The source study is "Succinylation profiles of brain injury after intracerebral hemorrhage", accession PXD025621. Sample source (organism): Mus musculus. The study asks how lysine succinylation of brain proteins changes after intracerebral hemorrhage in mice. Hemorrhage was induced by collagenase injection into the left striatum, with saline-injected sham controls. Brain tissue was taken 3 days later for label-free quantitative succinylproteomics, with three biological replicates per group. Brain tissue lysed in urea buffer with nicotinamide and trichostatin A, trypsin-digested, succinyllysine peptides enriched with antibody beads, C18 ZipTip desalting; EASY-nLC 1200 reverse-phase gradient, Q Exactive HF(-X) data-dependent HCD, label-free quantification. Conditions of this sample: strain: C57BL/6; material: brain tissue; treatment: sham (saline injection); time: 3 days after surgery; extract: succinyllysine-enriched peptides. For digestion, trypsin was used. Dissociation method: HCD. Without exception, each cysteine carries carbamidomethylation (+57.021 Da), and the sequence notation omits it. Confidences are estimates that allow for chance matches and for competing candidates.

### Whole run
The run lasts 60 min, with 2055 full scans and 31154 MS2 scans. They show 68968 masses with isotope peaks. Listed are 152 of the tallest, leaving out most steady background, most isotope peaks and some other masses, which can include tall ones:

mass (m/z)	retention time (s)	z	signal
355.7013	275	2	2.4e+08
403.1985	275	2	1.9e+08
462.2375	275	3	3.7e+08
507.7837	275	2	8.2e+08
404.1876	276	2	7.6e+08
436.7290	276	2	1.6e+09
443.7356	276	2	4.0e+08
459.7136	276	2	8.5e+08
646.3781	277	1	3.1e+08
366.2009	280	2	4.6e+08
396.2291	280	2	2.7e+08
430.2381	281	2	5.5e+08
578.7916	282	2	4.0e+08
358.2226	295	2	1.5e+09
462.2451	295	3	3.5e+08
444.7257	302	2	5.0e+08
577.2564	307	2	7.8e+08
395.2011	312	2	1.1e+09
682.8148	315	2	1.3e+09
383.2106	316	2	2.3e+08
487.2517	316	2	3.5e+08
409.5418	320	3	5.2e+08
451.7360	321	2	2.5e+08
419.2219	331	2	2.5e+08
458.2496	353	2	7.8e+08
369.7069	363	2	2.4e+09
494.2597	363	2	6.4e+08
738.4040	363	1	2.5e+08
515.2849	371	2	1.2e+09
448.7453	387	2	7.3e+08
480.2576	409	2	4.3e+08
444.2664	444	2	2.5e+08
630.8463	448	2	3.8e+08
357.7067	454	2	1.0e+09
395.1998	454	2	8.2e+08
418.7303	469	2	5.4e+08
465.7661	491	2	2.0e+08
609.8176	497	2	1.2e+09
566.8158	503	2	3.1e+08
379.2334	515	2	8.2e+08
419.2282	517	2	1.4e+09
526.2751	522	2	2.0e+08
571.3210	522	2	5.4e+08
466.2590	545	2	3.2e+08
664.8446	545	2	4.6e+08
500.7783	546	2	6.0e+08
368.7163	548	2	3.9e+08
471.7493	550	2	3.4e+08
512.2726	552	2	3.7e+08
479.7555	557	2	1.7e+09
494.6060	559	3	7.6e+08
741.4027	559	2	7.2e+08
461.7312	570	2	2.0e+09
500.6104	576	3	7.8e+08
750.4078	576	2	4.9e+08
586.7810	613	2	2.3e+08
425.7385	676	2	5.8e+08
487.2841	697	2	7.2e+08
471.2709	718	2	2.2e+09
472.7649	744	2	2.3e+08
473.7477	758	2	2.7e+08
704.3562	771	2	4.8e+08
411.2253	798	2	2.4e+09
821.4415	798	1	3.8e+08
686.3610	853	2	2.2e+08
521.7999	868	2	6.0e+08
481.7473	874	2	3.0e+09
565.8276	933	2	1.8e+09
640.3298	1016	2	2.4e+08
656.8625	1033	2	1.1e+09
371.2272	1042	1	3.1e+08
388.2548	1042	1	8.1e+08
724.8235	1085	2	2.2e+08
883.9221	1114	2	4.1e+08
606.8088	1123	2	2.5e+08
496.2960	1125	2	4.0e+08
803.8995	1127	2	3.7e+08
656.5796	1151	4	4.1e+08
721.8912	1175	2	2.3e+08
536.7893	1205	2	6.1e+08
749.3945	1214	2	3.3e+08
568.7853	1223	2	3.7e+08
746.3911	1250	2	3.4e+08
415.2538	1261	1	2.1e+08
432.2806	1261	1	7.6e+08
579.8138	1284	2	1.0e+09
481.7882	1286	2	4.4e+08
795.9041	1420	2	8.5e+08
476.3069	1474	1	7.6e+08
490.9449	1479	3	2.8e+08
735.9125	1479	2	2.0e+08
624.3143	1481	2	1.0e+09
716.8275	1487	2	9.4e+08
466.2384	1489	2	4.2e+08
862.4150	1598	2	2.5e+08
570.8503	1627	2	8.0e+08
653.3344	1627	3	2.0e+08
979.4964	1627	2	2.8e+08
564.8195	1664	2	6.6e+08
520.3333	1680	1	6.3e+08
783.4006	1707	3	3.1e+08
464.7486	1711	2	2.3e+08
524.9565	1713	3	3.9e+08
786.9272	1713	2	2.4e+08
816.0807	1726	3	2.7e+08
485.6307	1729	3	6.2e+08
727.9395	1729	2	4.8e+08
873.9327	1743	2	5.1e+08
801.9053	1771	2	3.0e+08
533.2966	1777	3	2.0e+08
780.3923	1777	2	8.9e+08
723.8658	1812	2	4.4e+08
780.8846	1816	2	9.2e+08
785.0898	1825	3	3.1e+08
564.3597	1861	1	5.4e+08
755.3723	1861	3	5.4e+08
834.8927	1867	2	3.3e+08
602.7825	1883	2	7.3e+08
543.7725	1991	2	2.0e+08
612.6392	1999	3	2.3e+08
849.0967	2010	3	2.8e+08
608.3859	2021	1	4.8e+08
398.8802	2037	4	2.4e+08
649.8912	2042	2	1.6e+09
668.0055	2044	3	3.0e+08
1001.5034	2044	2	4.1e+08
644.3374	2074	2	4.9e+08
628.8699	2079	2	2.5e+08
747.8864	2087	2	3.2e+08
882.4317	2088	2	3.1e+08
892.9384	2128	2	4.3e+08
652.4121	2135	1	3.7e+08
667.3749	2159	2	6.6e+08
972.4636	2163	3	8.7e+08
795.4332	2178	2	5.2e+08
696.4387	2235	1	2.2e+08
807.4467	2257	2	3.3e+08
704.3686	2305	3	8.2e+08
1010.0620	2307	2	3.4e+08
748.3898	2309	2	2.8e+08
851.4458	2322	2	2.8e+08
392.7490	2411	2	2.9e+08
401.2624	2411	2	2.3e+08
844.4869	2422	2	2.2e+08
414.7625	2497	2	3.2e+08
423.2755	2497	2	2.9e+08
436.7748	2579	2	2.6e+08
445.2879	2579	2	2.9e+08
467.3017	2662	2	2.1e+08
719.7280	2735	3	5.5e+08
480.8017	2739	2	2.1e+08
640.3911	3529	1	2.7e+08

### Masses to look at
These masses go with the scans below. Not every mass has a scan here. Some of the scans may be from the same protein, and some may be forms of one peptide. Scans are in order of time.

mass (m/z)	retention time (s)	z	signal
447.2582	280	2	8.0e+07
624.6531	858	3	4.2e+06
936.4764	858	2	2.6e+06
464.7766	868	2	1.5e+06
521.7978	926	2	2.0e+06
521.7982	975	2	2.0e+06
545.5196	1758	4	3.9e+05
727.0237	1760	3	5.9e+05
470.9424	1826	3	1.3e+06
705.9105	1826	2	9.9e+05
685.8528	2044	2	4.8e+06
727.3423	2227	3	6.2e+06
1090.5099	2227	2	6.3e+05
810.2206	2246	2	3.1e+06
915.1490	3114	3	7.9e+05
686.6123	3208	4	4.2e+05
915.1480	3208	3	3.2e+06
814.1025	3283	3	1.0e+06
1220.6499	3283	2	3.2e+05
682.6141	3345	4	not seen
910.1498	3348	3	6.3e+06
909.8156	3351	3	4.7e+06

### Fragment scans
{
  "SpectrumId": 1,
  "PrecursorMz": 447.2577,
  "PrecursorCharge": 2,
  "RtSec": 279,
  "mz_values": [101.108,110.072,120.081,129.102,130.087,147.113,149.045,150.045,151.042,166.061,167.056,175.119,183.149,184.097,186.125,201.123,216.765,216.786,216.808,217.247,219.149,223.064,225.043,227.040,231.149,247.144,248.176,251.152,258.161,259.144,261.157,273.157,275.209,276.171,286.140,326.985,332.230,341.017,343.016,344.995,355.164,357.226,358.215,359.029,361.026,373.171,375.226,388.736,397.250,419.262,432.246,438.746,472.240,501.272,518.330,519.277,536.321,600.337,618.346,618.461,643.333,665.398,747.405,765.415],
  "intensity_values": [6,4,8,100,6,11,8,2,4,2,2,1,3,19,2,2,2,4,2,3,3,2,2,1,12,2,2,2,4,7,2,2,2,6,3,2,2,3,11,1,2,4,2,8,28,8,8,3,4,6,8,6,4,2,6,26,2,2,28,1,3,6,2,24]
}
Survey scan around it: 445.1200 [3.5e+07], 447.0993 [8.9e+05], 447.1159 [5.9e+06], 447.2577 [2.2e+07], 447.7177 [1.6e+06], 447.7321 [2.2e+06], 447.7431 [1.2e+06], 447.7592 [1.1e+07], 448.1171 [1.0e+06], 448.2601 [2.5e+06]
Peaks accounted for: 129.10 -> y1-H2O+, 618.35 -> y5+, 519.28 -> y4+, 765.42 -> y6+, 147.11 -> y1+, 373.17 -> internal SGK(+100.02), 432.25 -> y3+, 120.08 -> F immonium, 375.23 -> y2+, 259.14 -> b2-NH3+, 130.09 -> y1-NH3+, 438.75 -> prec-NH3++, 276.17 -> b2+, 101.11 -> a1+, 258.16 -> b2-H2O+, 472.24 -> internal VSGK(+100.02), 357.23 -> b3-H2O+, 501.27 -> y4-H2O+, 600.34 -> y5-H2O+, 747.41 -> b6+, 248.18 -> a2+, 355.16 -> internal SGK(+100.02)-H2O, 358.22 -> b3-NH3+
Match: KFVSGK(+100.02)K (confidence 0.99)

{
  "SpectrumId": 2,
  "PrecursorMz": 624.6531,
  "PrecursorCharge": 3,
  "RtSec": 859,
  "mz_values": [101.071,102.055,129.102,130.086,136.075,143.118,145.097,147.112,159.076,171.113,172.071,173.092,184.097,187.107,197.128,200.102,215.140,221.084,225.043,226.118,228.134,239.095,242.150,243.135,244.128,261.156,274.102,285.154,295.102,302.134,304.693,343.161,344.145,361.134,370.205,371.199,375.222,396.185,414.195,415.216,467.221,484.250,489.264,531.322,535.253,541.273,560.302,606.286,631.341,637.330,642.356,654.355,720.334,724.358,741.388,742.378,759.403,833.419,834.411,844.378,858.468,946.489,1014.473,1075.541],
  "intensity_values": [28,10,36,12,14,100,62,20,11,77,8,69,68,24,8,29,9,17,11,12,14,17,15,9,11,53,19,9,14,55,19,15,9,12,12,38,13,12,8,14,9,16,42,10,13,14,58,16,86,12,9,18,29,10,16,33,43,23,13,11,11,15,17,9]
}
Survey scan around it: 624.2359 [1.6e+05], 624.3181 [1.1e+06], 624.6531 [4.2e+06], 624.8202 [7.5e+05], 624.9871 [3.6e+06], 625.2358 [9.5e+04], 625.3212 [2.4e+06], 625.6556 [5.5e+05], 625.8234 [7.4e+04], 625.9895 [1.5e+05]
Peaks accounted for: 143.12 -> a2+, 631.34 -> y5+, 171.11 -> b2+, 560.30 -> y4+, 261.16 -> y2+, 759.40 -> y6+, 489.26 -> y3+, 129.10 -> y1-H2O+, 742.38 -> y6-NH3+, 200.10 -> internal AQ, 101.07 -> Q immonium, 147.11 -> y1+, 274.10 -> internal SAD, 654.36 -> b7+, 741.39 -> b8+, 343.16 -> internal K(+100.02)N, 242.15 -> b3+, 228.13 -> internal NL, 541.27 -> b6+, 361.13 -> internal SSAD, 637.33 -> b7-NH3+, 370.21 -> b4+, 130.09 -> y1-NH3+, 858.47 -> y7+, 159.08 -> internal SA, 244.13 -> y2-NH3+, 724.36 -> b8-NH3+, 285.15 -> internal GNL, 172.07 -> internal GN, 414.20 -> internal AK(+100.02)N
Match: AVAQGNLSSADVQAAK(+100.02)NK (confidence 0.99)

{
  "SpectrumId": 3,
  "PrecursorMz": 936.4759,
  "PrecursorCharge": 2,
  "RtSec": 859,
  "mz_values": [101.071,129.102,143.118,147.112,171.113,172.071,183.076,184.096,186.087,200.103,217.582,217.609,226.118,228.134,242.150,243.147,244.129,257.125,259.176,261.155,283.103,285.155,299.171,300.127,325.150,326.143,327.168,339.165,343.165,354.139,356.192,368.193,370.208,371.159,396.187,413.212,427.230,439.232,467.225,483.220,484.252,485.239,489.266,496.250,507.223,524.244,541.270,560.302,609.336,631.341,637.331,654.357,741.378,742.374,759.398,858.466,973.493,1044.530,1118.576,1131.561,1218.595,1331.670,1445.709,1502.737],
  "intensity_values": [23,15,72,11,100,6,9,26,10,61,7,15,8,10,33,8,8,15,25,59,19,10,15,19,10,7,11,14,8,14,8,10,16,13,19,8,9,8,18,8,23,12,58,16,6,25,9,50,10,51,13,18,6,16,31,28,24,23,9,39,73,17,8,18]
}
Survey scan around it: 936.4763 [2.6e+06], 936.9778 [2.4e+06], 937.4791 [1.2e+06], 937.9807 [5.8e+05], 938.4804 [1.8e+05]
Same neutral mass as scan 2, at another charge and at about the same time. Shared peaks include scan 2's b7+, y1+, y2+, y3+, y4+, y5+, y6+ and y7+.
Peaks accounted for: 171.11 -> b2+, 1218.60 -> y11+, 143.12 -> a2+, 200.10 -> internal AQ, 261.16 -> y2+, 489.27 -> y3+, 631.34 -> y5+, 560.30 -> y4+, 1131.56 -> y10+, 242.15 -> b3+, 759.40 -> y6+, 858.47 -> y7+, 524.24 -> b6-NH3+, 973.49 -> y8+, 101.07 -> Q immonium, 1044.53 -> y9+, 300.13 -> internal QGN, 654.36 -> b7+, 1502.74 -> y14+, 1331.67 -> y12+, 370.21 -> b4+, 742.37 -> y6-NH3+, 129.10 -> y1-H2O+, 257.13 -> internal AQG, 299.17 -> internal VAQ, 637.33 -> b7-NH3+, 147.11 -> y1+, 228.13 -> internal NL, 186.09 -> internal QG, 285.16 -> internal GNL, 427.23 -> b5+, 541.27 -> b6+, 1445.71 -> y13+, 356.19 -> internal VAQG, 244.13 -> y2-NH3+, 413.21 -> internal QGNL, 243.15 -> y2-H2O+, 172.07 -> internal GN
Match: AVAQGNLSSADVQAAK(+100.02)NK (confidence 0.99)

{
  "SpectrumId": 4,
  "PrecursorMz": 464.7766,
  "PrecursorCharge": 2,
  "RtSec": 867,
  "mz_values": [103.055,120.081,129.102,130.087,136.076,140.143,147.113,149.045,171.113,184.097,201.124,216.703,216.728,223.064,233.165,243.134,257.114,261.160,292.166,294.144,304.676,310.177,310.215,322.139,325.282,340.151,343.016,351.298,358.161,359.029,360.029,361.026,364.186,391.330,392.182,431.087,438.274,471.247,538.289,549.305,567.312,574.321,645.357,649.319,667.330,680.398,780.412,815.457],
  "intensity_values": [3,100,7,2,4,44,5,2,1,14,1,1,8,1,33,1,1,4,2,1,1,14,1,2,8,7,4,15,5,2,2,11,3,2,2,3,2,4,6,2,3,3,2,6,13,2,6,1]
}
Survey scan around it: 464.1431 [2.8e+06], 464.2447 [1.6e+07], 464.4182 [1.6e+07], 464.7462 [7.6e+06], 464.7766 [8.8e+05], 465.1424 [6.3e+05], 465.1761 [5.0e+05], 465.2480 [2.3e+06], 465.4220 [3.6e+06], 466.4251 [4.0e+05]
Peaks accounted for: 129.10 -> y1-H2O+, 147.11 -> y1+, 574.32 -> y5+, 130.09 -> y1-NH3+, 645.36 -> y6+, 171.11 -> b2+, 201.12 -> y2-NH3+, 815.46 -> y8+
Match: LGLAGAK(+100.02)AK (confidence 0.40); alternatively something else (confidence 0.60)

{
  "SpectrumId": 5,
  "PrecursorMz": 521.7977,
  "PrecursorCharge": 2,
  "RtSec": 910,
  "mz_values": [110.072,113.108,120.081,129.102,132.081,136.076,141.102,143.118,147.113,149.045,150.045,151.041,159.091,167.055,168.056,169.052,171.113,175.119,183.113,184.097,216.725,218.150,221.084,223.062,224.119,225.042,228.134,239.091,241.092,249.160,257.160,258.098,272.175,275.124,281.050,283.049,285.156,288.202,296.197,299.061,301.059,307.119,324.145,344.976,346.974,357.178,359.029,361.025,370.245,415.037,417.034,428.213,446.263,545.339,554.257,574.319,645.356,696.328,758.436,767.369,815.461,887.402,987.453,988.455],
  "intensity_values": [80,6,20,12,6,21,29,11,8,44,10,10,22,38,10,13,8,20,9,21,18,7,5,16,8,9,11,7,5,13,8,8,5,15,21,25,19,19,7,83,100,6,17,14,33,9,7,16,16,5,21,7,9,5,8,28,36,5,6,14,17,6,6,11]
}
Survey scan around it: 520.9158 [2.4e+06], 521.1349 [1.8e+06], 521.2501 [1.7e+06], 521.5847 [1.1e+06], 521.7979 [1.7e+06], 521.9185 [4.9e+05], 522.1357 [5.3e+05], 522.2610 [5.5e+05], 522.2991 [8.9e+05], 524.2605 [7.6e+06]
Peaks accounted for: 645.36 -> y6+, 574.32 -> y5+, 285.16 -> b4+, 815.46 -> y8+, 129.10 -> y1-H2O+, 228.13 -> b3+, 446.26 -> y3+, 147.11 -> y1+, 257.16 -> a4+, 218.15 -> y2+, 758.44 -> y7+
Match: GGLGLAGAK(+100.02)AK (confidence 0.90)

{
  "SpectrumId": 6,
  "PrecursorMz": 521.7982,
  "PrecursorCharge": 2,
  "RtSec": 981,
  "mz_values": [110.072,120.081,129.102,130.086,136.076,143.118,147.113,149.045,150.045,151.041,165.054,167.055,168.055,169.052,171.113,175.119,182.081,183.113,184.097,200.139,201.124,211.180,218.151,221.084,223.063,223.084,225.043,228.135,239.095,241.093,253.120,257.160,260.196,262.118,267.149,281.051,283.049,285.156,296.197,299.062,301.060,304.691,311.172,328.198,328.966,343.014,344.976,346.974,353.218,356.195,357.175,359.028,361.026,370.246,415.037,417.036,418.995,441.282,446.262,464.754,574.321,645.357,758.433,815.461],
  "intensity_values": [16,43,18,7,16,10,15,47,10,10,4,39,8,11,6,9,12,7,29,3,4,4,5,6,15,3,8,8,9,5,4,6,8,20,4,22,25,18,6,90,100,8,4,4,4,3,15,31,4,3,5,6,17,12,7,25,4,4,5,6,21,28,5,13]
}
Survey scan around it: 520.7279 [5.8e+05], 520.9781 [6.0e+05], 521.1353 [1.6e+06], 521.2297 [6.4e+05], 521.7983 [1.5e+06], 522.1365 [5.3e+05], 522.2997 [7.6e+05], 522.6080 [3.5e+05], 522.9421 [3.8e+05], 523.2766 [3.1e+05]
Same precursor as scan 5. Shared peaks include that scan's b3+, b4+, y1+, y2+, y3+, y5+, y6+ and y8+.
Peaks accounted for: 645.36 -> y6+, 574.32 -> y5+, 285.16 -> b4+, 129.10 -> y1-H2O+, 147.11 -> y1+, 815.46 -> y8+, 228.14 -> b3+, 130.09 -> y1-NH3+, 257.16 -> a4+, 446.26 -> y3+, 218.15 -> y2+, 267.15 -> b4-H2O+, 201.12 -> y2-NH3+, 200.14 -> a3+
Match: GGLGLAGAK(+100.02)AK (confidence 0.90)

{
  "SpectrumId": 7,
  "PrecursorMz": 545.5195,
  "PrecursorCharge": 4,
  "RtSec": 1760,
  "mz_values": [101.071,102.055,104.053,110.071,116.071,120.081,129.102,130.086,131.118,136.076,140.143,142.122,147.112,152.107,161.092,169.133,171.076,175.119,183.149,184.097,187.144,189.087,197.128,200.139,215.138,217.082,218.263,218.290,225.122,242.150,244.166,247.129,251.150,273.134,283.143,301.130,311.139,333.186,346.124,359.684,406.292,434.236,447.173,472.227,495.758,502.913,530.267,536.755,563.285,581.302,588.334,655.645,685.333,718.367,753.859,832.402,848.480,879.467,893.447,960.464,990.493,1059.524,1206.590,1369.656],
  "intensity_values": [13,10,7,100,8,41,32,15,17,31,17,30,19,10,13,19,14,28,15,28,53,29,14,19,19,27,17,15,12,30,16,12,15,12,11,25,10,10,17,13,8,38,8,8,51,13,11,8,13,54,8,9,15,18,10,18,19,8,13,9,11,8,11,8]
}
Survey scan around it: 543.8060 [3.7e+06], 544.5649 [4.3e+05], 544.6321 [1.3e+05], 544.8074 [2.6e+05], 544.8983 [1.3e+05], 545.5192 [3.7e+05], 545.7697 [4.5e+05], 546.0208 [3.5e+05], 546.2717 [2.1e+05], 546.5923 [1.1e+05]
Peaks accounted for: 110.07 -> H immonium, 581.30 -> y5+, 187.14 -> a2+, 120.08 -> F immonium, 434.24 -> y4+, 136.08 -> Y immonium, 189.09 -> internal TS, 175.12 -> y1+, 217.08 -> internal SE, 301.13 -> internal HY, 215.14 -> b2+, 718.37 -> y6+, 832.40 -> y7+, 346.12 -> internal SEE, 685.33 -> y11++, 251.15 -> internal LH, 171.08 -> internal TS-H2O, 197.13 -> b2-H2O+, 502.91 -> y12+++, 563.29 -> y5-H2O+, 101.07 -> Q immonium, 359.68 -> y6++, 161.09 -> internal TS-CO, 273.13 -> internal HY-CO, 283.14 -> internal YF-CO, 530.27 -> y9++, 1206.59 -> y10+, 753.86 -> y12++, 311.14 -> internal YF, 102.06 -> E immonium, 333.19 -> y3+, 655.65 -> y16+++, 960.46 -> y8+, 447.17 -> internal TSEE, 472.23 -> y8-NH3++, 1059.52 -> y9+, 1369.66 -> y11+
Match: ITSEELHYFVQNHFTSAR (confidence 0.99)

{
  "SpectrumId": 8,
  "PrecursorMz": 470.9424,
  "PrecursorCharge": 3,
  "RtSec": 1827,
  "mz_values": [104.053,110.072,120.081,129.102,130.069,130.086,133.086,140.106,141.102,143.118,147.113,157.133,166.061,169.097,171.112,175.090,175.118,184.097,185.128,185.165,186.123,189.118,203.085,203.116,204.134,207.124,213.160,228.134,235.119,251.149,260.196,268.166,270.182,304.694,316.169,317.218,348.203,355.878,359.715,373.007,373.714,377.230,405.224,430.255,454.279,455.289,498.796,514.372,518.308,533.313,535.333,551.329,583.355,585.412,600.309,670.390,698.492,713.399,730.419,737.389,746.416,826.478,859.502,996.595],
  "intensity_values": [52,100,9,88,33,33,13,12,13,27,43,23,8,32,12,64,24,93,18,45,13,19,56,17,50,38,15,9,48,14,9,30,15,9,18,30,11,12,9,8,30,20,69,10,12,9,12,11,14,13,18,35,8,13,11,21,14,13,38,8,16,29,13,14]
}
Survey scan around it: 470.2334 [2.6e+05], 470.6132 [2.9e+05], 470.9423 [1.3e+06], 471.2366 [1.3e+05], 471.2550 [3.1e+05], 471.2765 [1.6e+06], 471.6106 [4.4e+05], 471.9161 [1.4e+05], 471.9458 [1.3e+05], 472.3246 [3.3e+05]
Peaks accounted for: 110.07 -> H immonium, 129.10 -> y1-H2O+, 175.09 -> a2+, 203.09 -> b2+, 104.05 -> M immonium, 147.11 -> y1+, 130.09 -> y1-NH3+, 826.48 -> y8+, 670.39 -> y6+, 316.17 -> b3+, 270.18 -> internal LVG, 498.80 -> y10++, 260.20 -> y2+, 228.13 -> internal GLG, 583.36 -> y5+
Match: MALVGLGVSHSVLK (confidence 0.99)

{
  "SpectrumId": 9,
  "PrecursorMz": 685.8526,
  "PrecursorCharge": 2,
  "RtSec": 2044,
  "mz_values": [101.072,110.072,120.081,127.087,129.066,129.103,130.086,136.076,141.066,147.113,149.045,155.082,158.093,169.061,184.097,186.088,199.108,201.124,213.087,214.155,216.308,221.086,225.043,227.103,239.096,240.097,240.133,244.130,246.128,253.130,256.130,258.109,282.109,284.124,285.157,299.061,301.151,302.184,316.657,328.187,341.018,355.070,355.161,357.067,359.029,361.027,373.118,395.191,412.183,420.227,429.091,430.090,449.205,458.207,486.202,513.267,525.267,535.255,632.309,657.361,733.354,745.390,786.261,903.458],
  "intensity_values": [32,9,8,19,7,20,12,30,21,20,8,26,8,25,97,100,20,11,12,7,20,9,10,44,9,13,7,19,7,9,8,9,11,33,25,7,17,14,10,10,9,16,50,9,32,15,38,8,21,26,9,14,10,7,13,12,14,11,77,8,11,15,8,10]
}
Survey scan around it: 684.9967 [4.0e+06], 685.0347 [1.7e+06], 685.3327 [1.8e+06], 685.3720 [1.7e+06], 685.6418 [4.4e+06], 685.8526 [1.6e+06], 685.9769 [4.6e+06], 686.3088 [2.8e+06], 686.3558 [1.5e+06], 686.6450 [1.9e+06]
Peaks accounted for: none made
Match: unknown

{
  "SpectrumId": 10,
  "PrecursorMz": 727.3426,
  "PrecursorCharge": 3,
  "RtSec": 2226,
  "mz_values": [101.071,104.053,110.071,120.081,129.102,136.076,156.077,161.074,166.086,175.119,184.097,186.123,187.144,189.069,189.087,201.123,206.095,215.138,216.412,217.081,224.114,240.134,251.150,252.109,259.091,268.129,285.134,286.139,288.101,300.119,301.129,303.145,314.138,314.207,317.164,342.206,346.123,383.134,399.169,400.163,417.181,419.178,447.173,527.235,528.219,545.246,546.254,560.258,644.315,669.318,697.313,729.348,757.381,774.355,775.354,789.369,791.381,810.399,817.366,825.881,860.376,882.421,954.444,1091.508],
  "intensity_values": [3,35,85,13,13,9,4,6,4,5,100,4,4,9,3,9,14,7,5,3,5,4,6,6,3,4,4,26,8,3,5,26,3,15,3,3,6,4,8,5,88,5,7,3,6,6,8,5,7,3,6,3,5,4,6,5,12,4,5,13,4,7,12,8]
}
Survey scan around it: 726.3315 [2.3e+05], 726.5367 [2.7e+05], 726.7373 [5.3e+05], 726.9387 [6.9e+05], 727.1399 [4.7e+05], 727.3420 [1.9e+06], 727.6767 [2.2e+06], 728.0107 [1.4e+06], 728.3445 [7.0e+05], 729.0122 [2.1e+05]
Peaks accounted for: 417.18 -> b3+, 110.07 -> H immonium, 104.05 -> M immonium, 303.15 -> y2+, 286.14 -> internal GK(+100.02), 825.88 -> y13++, 120.08 -> F immonium, 954.44 -> y7+, 791.38 -> y6+, 189.07 -> b2+, 136.08 -> Y immonium, 546.25 -> y8++, 1091.51 -> y8+, 399.17 -> b3-H2O+, 644.32 -> y5+, 215.14 -> internal IT, 882.42 -> b14++, 447.17 -> internal TSEE, 528.22 -> y4-NH3+, 161.07 -> a2+, 775.35 -> y12++, 251.15 -> internal LH, 252.11 -> internal NH, 346.12 -> internal SEE, 545.25 -> y4+, 400.16 -> y3-NH3+, 224.11 -> internal NH-CO, 817.37 -> y13-NH3++, 301.13 -> internal HY, 187.14 -> internal IT-CO, 774.36 -> y6-NH3+, 166.09 -> y1+, 285.13 -> y2-H2O+, 527.24 -> y4-H2O+, 189.09 -> internal TS, 259.09 -> internal EE, 101.07 -> Q immonium, 217.08 -> internal SE
Match: MGK(+100.02)ITSEELHYFVQNHF (confidence 0.90)

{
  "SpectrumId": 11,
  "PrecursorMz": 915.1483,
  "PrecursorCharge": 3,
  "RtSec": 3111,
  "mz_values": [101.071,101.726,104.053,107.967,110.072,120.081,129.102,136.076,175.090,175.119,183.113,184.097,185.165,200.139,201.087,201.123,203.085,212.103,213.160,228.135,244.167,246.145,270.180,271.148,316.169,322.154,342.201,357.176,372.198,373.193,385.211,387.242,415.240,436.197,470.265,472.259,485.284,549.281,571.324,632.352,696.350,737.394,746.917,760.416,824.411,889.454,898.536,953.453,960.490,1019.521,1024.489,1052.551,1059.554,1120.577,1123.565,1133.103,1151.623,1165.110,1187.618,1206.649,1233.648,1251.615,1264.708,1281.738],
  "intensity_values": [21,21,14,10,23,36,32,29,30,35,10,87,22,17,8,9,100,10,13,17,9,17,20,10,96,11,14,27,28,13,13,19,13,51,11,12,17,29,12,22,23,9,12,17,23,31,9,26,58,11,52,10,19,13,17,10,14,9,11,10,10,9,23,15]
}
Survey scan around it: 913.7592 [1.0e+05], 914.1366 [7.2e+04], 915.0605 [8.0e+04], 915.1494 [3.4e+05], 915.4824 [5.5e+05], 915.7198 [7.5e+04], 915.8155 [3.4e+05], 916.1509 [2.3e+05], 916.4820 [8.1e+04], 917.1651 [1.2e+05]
Against scan 8, the neutral mass is about 1332.62 Da heavier. Shared peaks include that scan's b2+ and b3+. Shifted by that mass, divided by the ion's charge: that scan's y10++ to 1165.11 (y20++ here).
Peaks accounted for: 203.09 -> b2+, 316.17 -> b3+, 960.49 -> y8-CH4SO+, 1024.49 -> y8+, 436.20 -> y3+, 120.08 -> F immonium, 175.12 -> y1+, 889.45 -> y7-CH4SO+, 175.09 -> a2+, 549.28 -> y4+, 372.20 -> y3-CH4SO+, 357.18 -> internal K(+100.02)Q, 953.45 -> y7+, 110.07 -> H immonium, 696.35 -> y5+, 1264.71 -> b13+, 824.41 -> y6+, 185.17 -> internal LV-CO, 632.35 -> y5-CH4SO+, 101.07 -> Q immonium, 270.18 -> internal LVG, 1059.55 -> y9-CH4SO+, 387.24 -> a4+, 485.28 -> y4-CH4SO+, 200.14 -> internal QV-CO, 228.14 -> internal QV, 1123.57 -> y9+, 342.20 -> internal LK(+100.02), 104.05 -> M immonium, 1151.62 -> b12+, 213.16 -> internal LV, 415.24 -> b4+, 472.26 -> b5+, 746.92 -> b14++, 322.15 -> y2+, 1187.62 -> y10-CH4SO+, 1052.55 -> b11+, 1133.10 -> y20-CH4SO++, 1251.62 -> y10+, 1165.11 -> y20++, 201.09 -> internal AE
Match: MALVGLGVSHSVLK(+100.02)QVAEQFLNM(+15.99)R (confidence 0.99)

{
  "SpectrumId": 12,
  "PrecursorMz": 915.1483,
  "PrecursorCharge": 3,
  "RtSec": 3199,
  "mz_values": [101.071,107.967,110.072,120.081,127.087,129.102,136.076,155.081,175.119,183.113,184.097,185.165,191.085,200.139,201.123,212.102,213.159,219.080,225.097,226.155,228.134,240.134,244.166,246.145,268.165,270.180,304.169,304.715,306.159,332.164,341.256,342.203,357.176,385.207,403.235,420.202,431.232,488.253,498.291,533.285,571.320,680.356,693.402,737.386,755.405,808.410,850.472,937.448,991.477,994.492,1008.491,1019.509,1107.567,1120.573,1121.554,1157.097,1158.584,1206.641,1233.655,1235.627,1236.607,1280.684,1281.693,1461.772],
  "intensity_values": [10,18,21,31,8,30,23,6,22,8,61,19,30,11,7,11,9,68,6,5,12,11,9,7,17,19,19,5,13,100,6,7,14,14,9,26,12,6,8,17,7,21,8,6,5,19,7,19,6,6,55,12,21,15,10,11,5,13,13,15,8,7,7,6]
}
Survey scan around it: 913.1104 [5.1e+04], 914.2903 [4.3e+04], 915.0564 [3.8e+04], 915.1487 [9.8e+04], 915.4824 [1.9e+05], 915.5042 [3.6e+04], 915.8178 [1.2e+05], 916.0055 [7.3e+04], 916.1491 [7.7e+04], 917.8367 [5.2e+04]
Peaks accounted for: 332.16 -> b3+, 219.08 -> b2+, 1008.49 -> y8+, 120.08 -> F immonium, 191.09 -> a2+, 420.20 -> y3+, 175.12 -> y1+, 110.07 -> H immonium, 1107.57 -> y9+, 680.36 -> y5+, 304.17 -> a3+, 185.17 -> internal LV-CO, 937.45 -> y7+, 808.41 -> y6+, 270.18 -> internal LVG, 533.29 -> y4+, 268.17 -> b3-CH4SO+, 1235.63 -> y10+, 357.18 -> internal K(+100.02)Q, 306.16 -> y2+, 1206.64 -> y21++, 228.13 -> internal QV, 431.23 -> b4+, 200.14 -> internal QV-CO, 1157.10 -> y20++, 101.07 -> Q immonium, 403.24 -> a4+, 213.16 -> internal LV, 342.20 -> internal LK(+100.02), 225.10 -> internal SH, 155.08 -> b2-CH4SO+, 488.25 -> b5+
Match: M(+15.99)ALVGLGVSHSVLK(+100.02)QVAEQFLNMR (confidence 0.99)

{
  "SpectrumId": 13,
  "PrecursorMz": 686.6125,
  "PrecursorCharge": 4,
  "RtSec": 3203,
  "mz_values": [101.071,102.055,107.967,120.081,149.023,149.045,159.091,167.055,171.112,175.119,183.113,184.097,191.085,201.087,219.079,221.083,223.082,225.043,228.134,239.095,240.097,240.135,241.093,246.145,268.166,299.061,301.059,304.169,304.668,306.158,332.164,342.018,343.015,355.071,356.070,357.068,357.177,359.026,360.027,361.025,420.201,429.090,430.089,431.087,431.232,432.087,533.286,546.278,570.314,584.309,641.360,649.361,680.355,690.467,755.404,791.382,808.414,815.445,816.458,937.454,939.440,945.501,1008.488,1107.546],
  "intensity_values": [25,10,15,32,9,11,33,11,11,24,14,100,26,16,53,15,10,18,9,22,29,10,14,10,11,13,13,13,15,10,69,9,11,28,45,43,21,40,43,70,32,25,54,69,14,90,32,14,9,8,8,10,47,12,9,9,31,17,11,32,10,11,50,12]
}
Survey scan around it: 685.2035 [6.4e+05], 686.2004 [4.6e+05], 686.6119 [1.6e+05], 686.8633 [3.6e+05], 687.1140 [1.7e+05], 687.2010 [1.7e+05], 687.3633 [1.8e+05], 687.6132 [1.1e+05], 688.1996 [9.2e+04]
Same neutral mass as scan 12, at another charge and at about the same time. The peaks in common include scan 12's y2+, y3+, y4+, y5+, y6+, y7+, y8+ and y9+.
Peaks accounted for: 332.16 -> b3+, 219.08 -> b2+, 1008.49 -> y8+, 680.36 -> y5+, 420.20 -> y3+, 533.29 -> y4+, 120.08 -> F immonium, 937.45 -> y7+, 808.41 -> y6+, 191.09 -> a2+, 101.07 -> Q immonium, 175.12 -> y1+, 431.23 -> b4+, 304.17 -> a3+, 1107.55 -> y9+, 268.17 -> b3-CH4SO+, 306.16 -> y2+, 102.06 -> E immonium, 228.13 -> internal GLG, 791.38 -> y6-NH3+, 584.31 -> b12++
Match: M(+15.99)ALVGLGVSHSVLK(+100.02)QVAEQFLNMR (confidence 0.99)

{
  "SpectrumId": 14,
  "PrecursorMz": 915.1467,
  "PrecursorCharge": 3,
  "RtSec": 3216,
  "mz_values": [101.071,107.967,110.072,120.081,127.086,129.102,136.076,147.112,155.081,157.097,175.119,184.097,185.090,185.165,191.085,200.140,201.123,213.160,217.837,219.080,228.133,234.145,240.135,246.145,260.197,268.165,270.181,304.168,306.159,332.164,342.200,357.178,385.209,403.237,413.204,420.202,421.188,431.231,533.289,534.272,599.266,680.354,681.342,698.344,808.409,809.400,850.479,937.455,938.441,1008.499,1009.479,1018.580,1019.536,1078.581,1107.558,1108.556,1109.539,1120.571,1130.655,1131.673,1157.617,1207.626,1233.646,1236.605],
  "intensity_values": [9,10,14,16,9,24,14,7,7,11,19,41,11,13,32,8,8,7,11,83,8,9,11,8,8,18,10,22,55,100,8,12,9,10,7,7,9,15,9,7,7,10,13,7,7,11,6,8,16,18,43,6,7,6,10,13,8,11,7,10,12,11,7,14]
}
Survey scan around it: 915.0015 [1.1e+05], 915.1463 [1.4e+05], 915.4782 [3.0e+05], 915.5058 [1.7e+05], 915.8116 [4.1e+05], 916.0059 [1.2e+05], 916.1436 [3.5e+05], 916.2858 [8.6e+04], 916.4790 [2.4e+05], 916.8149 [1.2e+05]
Same neutral mass as scan 13, in a different charge state and at about the same time. The peaks in common include that scan's y2+, y3+, y4+, y5+, y6+, y7+, y8+ and y9+.
Peaks accounted for: 332.16 -> b3+, 219.08 -> b2+, 306.16 -> y2+, 191.09 -> a2+, 129.10 -> internal VG-CO, 304.17 -> a3+, 175.12 -> y1+, 1008.50 -> y8+, 268.17 -> b3-CH4SO+, 120.08 -> F immonium, 431.23 -> b4+, 110.07 -> H immonium, 185.17 -> internal LV-CO, 1108.56 -> y9+ 13C, 357.18 -> internal K(+100.02)Q, 157.10 -> internal VG, 270.18 -> internal LVG, 680.35 -> y5+, 1107.56 -> y9+, 403.24 -> a4+, 533.29 -> y4+, 101.07 -> Q immonium, 937.46 -> y7+, 200.14 -> internal QV-CO, 228.13 -> internal QV, 342.20 -> internal LK(+100.02), 420.20 -> y3+, 155.08 -> b2-CH4SO+, 213.16 -> internal LV, 808.41 -> y6+
Match: M(+15.99)ALVGLGVSHSVLK(+100.02)QVAEQFLNMR (confidence 0.99)

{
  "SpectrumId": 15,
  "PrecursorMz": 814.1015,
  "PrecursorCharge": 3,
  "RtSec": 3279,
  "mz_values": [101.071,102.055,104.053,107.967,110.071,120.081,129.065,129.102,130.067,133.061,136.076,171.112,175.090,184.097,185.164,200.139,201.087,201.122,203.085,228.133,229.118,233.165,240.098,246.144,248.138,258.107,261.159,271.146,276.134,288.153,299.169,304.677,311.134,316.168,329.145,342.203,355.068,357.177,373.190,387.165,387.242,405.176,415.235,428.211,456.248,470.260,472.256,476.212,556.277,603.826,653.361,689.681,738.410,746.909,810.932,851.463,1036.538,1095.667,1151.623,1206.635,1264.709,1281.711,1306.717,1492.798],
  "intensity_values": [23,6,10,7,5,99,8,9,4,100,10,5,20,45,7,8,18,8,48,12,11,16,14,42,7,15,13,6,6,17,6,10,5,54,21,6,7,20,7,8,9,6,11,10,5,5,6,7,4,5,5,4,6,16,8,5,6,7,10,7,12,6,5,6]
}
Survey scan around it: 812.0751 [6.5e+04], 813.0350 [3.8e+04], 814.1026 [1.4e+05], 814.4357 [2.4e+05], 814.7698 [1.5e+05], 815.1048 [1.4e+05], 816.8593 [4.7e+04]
Peaks accounted for: 133.06 -> y1+, 120.08 -> F immonium, 316.17 -> b3+, 203.09 -> b2+, 246.14 -> y2+, 101.07 -> Q immonium, 329.15 -> internal AEQ, 357.18 -> internal K(+100.02)Q, 175.09 -> a2+, 201.09 -> internal AE, 746.91 -> b14++, 233.17 -> internal FL-CO, 258.11 -> internal EQ, 240.10 -> internal EQ-H2O, 261.16 -> internal FL, 228.13 -> y2-H2O+, 1264.71 -> b13+, 229.12 -> y2-NH3+, 415.24 -> b4+, 104.05 -> M immonium, 1151.62 -> b12+, 428.21 -> internal QVAE, 387.24 -> a4+, 387.17 -> internal EQF-H2O, 810.93 -> b15++, 248.14 -> internal QF-CO, 476.21 -> internal AEQF, 1492.80 -> b14+, 342.20 -> internal LK(+100.02), 405.18 -> internal EQF, 276.13 -> internal QF, 299.17 -> internal QVA, 472.26 -> b5+, 102.06 -> E immonium, 738.41 -> b14-NH3++, 171.11 -> internal GL, 470.26 -> internal LK(+100.02)Q, 311.13 -> internal AEQ-H2O, 851.46 -> b16-H2O++, 110.07 -> H immonium, 456.25 -> internal K(+100.02)QV
Match: MALVGLGVSHSVLK(+100.02)QVAEQFLN (confidence 0.40); alternatively something else (confidence 0.60)

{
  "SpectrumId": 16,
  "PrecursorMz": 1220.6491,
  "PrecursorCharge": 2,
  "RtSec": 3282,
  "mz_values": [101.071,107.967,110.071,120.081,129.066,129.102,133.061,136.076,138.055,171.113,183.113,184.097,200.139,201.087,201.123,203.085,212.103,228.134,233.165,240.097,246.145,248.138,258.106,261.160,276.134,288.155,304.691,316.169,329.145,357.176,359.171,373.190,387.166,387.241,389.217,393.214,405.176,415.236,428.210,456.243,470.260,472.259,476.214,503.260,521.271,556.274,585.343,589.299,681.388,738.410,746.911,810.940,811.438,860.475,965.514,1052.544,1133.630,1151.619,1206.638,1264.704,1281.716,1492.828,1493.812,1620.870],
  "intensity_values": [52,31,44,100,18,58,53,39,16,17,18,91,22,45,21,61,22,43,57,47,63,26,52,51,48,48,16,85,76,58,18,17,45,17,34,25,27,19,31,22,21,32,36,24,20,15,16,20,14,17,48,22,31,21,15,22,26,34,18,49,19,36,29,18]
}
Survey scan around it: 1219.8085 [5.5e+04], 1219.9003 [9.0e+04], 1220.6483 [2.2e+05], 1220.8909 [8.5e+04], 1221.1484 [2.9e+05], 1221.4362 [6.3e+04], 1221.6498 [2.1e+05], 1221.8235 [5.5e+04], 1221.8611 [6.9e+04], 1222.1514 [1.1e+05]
Against scan 11, this peptide measures about 303.14 Da lighter. Shared peaks include that scan's b2+, b3+, b4+, b5+, b11+, b12+, b13+ and b14++. Moved by the same mass: scan 11's y3+ to 133.06 (y1+ here), y4+ to 246.15 (y2+ here), y5+ to 393.21 (y3+ here), y6+ to 521.27 (y4+ here).
Peaks accounted for: 120.08 -> F immonium, 316.17 -> b3+, 329.15 -> internal AEQ, 246.15 -> y2+, 203.09 -> b2+, 133.06 -> y1+, 101.07 -> Q immonium, 1264.70 -> b13+, 746.91 -> b14++, 387.17 -> internal EQF-H2O, 110.07 -> H immonium, 228.13 -> y2-H2O+, 476.21 -> internal AEQF, 1492.83 -> b14+, 389.22 -> internal QFL, 1151.62 -> b12+, 472.26 -> b5+, 811.44 -> b15++ 13C, 428.21 -> internal QVAE, 405.18 -> internal EQF, 393.21 -> y3+, 503.26 -> y4-H2O+, 810.94 -> b15++, 456.24 -> internal K(+100.02)QV, 1052.54 -> b11+, 860.48 -> b16++, 470.26 -> internal LK(+100.02)Q, 521.27 -> y4+, 415.24 -> b4+, 1620.87 -> b15+, 387.24 -> a4+, 585.34 -> b6+, 965.51 -> b10+
Match: MALVGLGVSHSVLK(+100.02)QVAEQFLN (confidence 0.90)

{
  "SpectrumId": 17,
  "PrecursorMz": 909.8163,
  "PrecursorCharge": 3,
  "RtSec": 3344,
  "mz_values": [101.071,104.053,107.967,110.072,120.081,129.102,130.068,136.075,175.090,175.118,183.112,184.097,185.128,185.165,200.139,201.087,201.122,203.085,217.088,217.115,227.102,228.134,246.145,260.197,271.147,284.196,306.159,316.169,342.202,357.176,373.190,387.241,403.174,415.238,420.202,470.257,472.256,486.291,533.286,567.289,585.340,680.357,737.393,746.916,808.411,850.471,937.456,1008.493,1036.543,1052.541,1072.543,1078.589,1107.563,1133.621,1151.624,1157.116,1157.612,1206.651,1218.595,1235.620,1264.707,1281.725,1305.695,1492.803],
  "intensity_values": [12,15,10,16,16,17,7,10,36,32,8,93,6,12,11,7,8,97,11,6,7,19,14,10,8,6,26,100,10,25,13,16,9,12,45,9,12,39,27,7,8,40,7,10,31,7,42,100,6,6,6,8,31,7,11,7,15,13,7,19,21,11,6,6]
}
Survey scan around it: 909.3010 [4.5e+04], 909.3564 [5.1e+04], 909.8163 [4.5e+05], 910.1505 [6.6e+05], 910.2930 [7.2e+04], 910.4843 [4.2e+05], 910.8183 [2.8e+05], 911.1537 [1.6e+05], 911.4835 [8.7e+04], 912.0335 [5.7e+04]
Relative to scan 14, this peptide measures about 15.99 Da lighter. Recurring here: scan 14's y2+, y3+, y4+, y5+, y6+, y7+, y8+ and y9+. Moved by the same mass: scan 14's b2+ to 203.09, b3+ to 316.17, b4+ to 415.24.
Peaks accounted for: 316.17 -> b3+, 1008.49 -> y8+, 203.09 -> b2+, 420.20 -> y3+, 937.46 -> y7+, 680.36 -> y5+, 175.09 -> a2+, 175.12 -> y1+, 808.41 -> y6+, 1107.56 -> y9+, 533.29 -> y4+, 306.16 -> y2+, 357.18 -> internal K(+100.02)Q, 1264.71 -> b13+, 228.13 -> internal QV, 1235.62 -> y10+, 110.07 -> H immonium, 120.08 -> F immonium, 387.24 -> a4+, 104.05 -> M immonium, 1157.61 -> y20++ 13C, 1206.65 -> y21++, 415.24 -> b4+, 101.07 -> Q immonium, 472.26 -> b5+, 200.14 -> internal QV-CO, 1151.62 -> b12+, 342.20 -> internal LK(+100.02), 746.92 -> b14++, 470.26 -> internal LK(+100.02)Q, 403.17 -> y3-NH3+, 585.34 -> b6+, 1157.12 -> y20++, 1133.62 -> b12-H2O+, 201.09 -> internal AE, 1218.60 -> y10-NH3+, 1052.54 -> b11+, 185.13 -> internal AL, 1492.80 -> b14+, 284.20 -> internal ALV
Match: MALVGLGVSHSVLK(+100.02)QVAEQFLNMR (confidence 0.99)

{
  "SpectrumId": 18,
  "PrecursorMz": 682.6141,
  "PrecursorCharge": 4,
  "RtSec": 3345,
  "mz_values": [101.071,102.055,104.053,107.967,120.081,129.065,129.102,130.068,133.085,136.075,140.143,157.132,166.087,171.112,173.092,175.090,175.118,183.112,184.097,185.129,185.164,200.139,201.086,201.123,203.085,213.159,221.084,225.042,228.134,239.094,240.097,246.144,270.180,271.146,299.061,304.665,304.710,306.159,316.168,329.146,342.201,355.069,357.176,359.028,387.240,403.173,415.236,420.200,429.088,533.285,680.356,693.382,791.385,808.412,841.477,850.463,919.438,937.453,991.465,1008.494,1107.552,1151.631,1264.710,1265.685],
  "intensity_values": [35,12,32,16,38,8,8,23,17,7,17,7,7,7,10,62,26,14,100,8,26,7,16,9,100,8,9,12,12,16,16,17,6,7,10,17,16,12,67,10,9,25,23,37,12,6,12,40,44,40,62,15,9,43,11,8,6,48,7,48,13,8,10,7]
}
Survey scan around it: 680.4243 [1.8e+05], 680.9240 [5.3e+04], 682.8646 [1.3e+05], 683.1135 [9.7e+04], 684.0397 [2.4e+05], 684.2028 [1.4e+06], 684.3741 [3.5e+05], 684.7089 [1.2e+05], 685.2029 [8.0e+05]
The same neutral mass as scan 17, in a different charge state and at about the same time. Shared peaks include scan 17's y2+, y3+, y4+, y5+, y6+, y7+, y8+ and y9+.
Peaks accounted for: 203.09 -> b2+, 316.17 -> b3+, 680.36 -> y5+, 175.09 -> a2+, 1008.49 -> y8+, 937.45 -> y7+, 808.41 -> y6+, 420.20 -> y3+, 533.29 -> y4+, 120.08 -> F immonium, 101.07 -> Q immonium, 104.05 -> M immonium, 185.16 -> internal LV-CO, 175.12 -> y1+, 357.18 -> internal K(+100.02)Q, 201.09 -> internal AE, 1107.55 -> y9+, 102.06 -> E immonium, 306.16 -> y2+, 415.24 -> b4+, 387.24 -> a4+, 228.13 -> internal QV, 329.15 -> internal AEQ, 1264.71 -> b13+, 173.09 -> internal AE-CO, 791.39 -> y6-NH3+, 342.20 -> internal LK(+100.02), 213.16 -> internal LV, 1151.63 -> b12+, 185.13 -> internal AL, 171.11 -> internal GL, 200.14 -> internal QV-CO, 157.13 -> internal AL-CO, 991.47 -> y8-NH3+, 919.44 -> y7-H2O+, 403.17 -> y3-NH3+, 270.18 -> internal LVG
Match: MALVGLGVSHSVLK(+100.02)QVAEQFLNMR (confidence 0.99)

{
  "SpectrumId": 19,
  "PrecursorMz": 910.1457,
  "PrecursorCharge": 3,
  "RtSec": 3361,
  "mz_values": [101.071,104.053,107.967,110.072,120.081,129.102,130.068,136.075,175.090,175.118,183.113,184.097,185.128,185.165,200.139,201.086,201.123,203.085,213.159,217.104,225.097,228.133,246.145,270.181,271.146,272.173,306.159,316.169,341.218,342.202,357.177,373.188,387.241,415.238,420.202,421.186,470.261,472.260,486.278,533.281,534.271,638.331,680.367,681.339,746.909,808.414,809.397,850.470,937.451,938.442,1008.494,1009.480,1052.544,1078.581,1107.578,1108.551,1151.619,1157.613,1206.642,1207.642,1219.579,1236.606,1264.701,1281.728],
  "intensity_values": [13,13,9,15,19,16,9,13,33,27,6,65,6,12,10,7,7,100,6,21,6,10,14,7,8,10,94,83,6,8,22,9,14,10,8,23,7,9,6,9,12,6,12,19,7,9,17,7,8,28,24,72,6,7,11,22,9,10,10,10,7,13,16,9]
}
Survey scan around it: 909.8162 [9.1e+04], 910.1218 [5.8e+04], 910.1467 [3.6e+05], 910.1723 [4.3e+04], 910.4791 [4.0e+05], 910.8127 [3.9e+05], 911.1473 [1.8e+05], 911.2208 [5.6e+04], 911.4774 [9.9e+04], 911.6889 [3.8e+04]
Compared with scan 18, the neutral mass is about 0.99 Da heavier. The peaks in common include that scan's b2+, b3+, b4+, b12+, b13+, y1+ and y2+. Moved by the same mass: scan 18's y3+ to 421.19, y4+ to 534.27, y5+ to 681.34, y6+ to 809.40, y7+ to 938.44.
Peaks accounted for: 203.09 -> b2+, 306.16 -> y2+, 316.17 -> b3+, 1009.48 -> y8+, 175.09 -> a2+, 938.44 -> y7+, 175.12 -> y1+, 421.19 -> y3+, 1108.55 -> y9+, 357.18 -> internal K(+100.02)Q, 120.08 -> F immonium, 681.34 -> y5+, 809.40 -> y6+, 1264.70 -> b13+, 110.07 -> H immonium, 387.24 -> a4+, 104.05 -> M immonium, 1236.61 -> y10+, 101.07 -> Q immonium, 185.17 -> internal LV-CO, 534.27 -> y4+, 415.24 -> b4+, 228.13 -> internal QV, 200.14 -> internal QV-CO, 472.26 -> b5+, 1151.62 -> b12+, 342.20 -> internal LK(+100.02), 270.18 -> internal LVG, 470.26 -> internal LK(+100.02)Q, 746.91 -> b14++, 201.09 -> internal AE, 1219.58 -> y10-NH3+, 213.16 -> internal LV, 341.22 -> internal ALVG, 225.10 -> internal SH, 1052.54 -> b11+, 185.13 -> internal AL
Match: MALVGLGVSHSVLK(+100.02)QVAEQFLN(+0.98)MR (confidence 0.90)

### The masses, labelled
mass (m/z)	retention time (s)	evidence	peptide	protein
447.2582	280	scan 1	KFVSGK(+100.02)K	Uqcrc2
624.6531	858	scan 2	AVAQGNLSSADVQAAK(+100.02)NK	Uqcrc2
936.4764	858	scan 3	AVAQGNLSSADVQAAK(+100.02)NK	Uqcrc2
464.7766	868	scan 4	LGLAGAK(+100.02)AK (only a guess)	Uqcrc2, if the peptide is right
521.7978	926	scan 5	GGLGLAGAK(+100.02)AK	Uqcrc2
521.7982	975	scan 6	GGLGLAGAK(+100.02)AK	Uqcrc2
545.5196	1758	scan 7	ITSEELHYFVQNHFTSAR	Uqcrc2
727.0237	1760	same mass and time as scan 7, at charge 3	ITSEELHYFVQNHFTSAR	Uqcrc2
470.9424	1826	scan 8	MALVGLGVSHSVLK	Uqcrc2
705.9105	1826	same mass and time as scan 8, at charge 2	MALVGLGVSHSVLK	Uqcrc2
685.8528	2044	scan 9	unlabelled	-
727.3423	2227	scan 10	MGK(+100.02)ITSEELHYFVQNHF	Uqcrc2
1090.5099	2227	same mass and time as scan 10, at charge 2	MGK(+100.02)ITSEELHYFVQNHF	Uqcrc2
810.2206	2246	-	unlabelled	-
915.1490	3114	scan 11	MALVGLGVSHSVLK(+100.02)QVAEQFLNM(+15.99)R	Uqcrc2
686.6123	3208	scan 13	M(+15.99)ALVGLGVSHSVLK(+100.02)QVAEQFLNMR	Uqcrc2
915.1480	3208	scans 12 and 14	M(+15.99)ALVGLGVSHSVLK(+100.02)QVAEQFLNMR	Uqcrc2
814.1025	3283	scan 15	MALVGLGVSHSVLK(+100.02)QVAEQFLN (only a guess)	Uqcrc2, if the peptide is right
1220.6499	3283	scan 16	MALVGLGVSHSVLK(+100.02)QVAEQFLN	Uqcrc2
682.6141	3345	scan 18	MALVGLGVSHSVLK(+100.02)QVAEQFLNMR	Uqcrc2
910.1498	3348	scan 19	MALVGLGVSHSVLK(+100.02)QVAEQFLN(+0.98)MR	Uqcrc2
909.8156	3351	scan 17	MALVGLGVSHSVLK(+100.02)QVAEQFLNMR	Uqcrc2

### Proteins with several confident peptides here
- Scans 1, 2, 3, 5, 6, 7, 8, 10, 11, 12, 13, 14, 16, 17, 18 and 19: 8 peptides of Cytochrome b-c1 complex subunit 2, mitochondrial (Uqcrc2, Q9DB77). These scans cover residues 197-252, 360-377 and 430-436 of its 453 residues. Scans 4 and 15 may belong here too.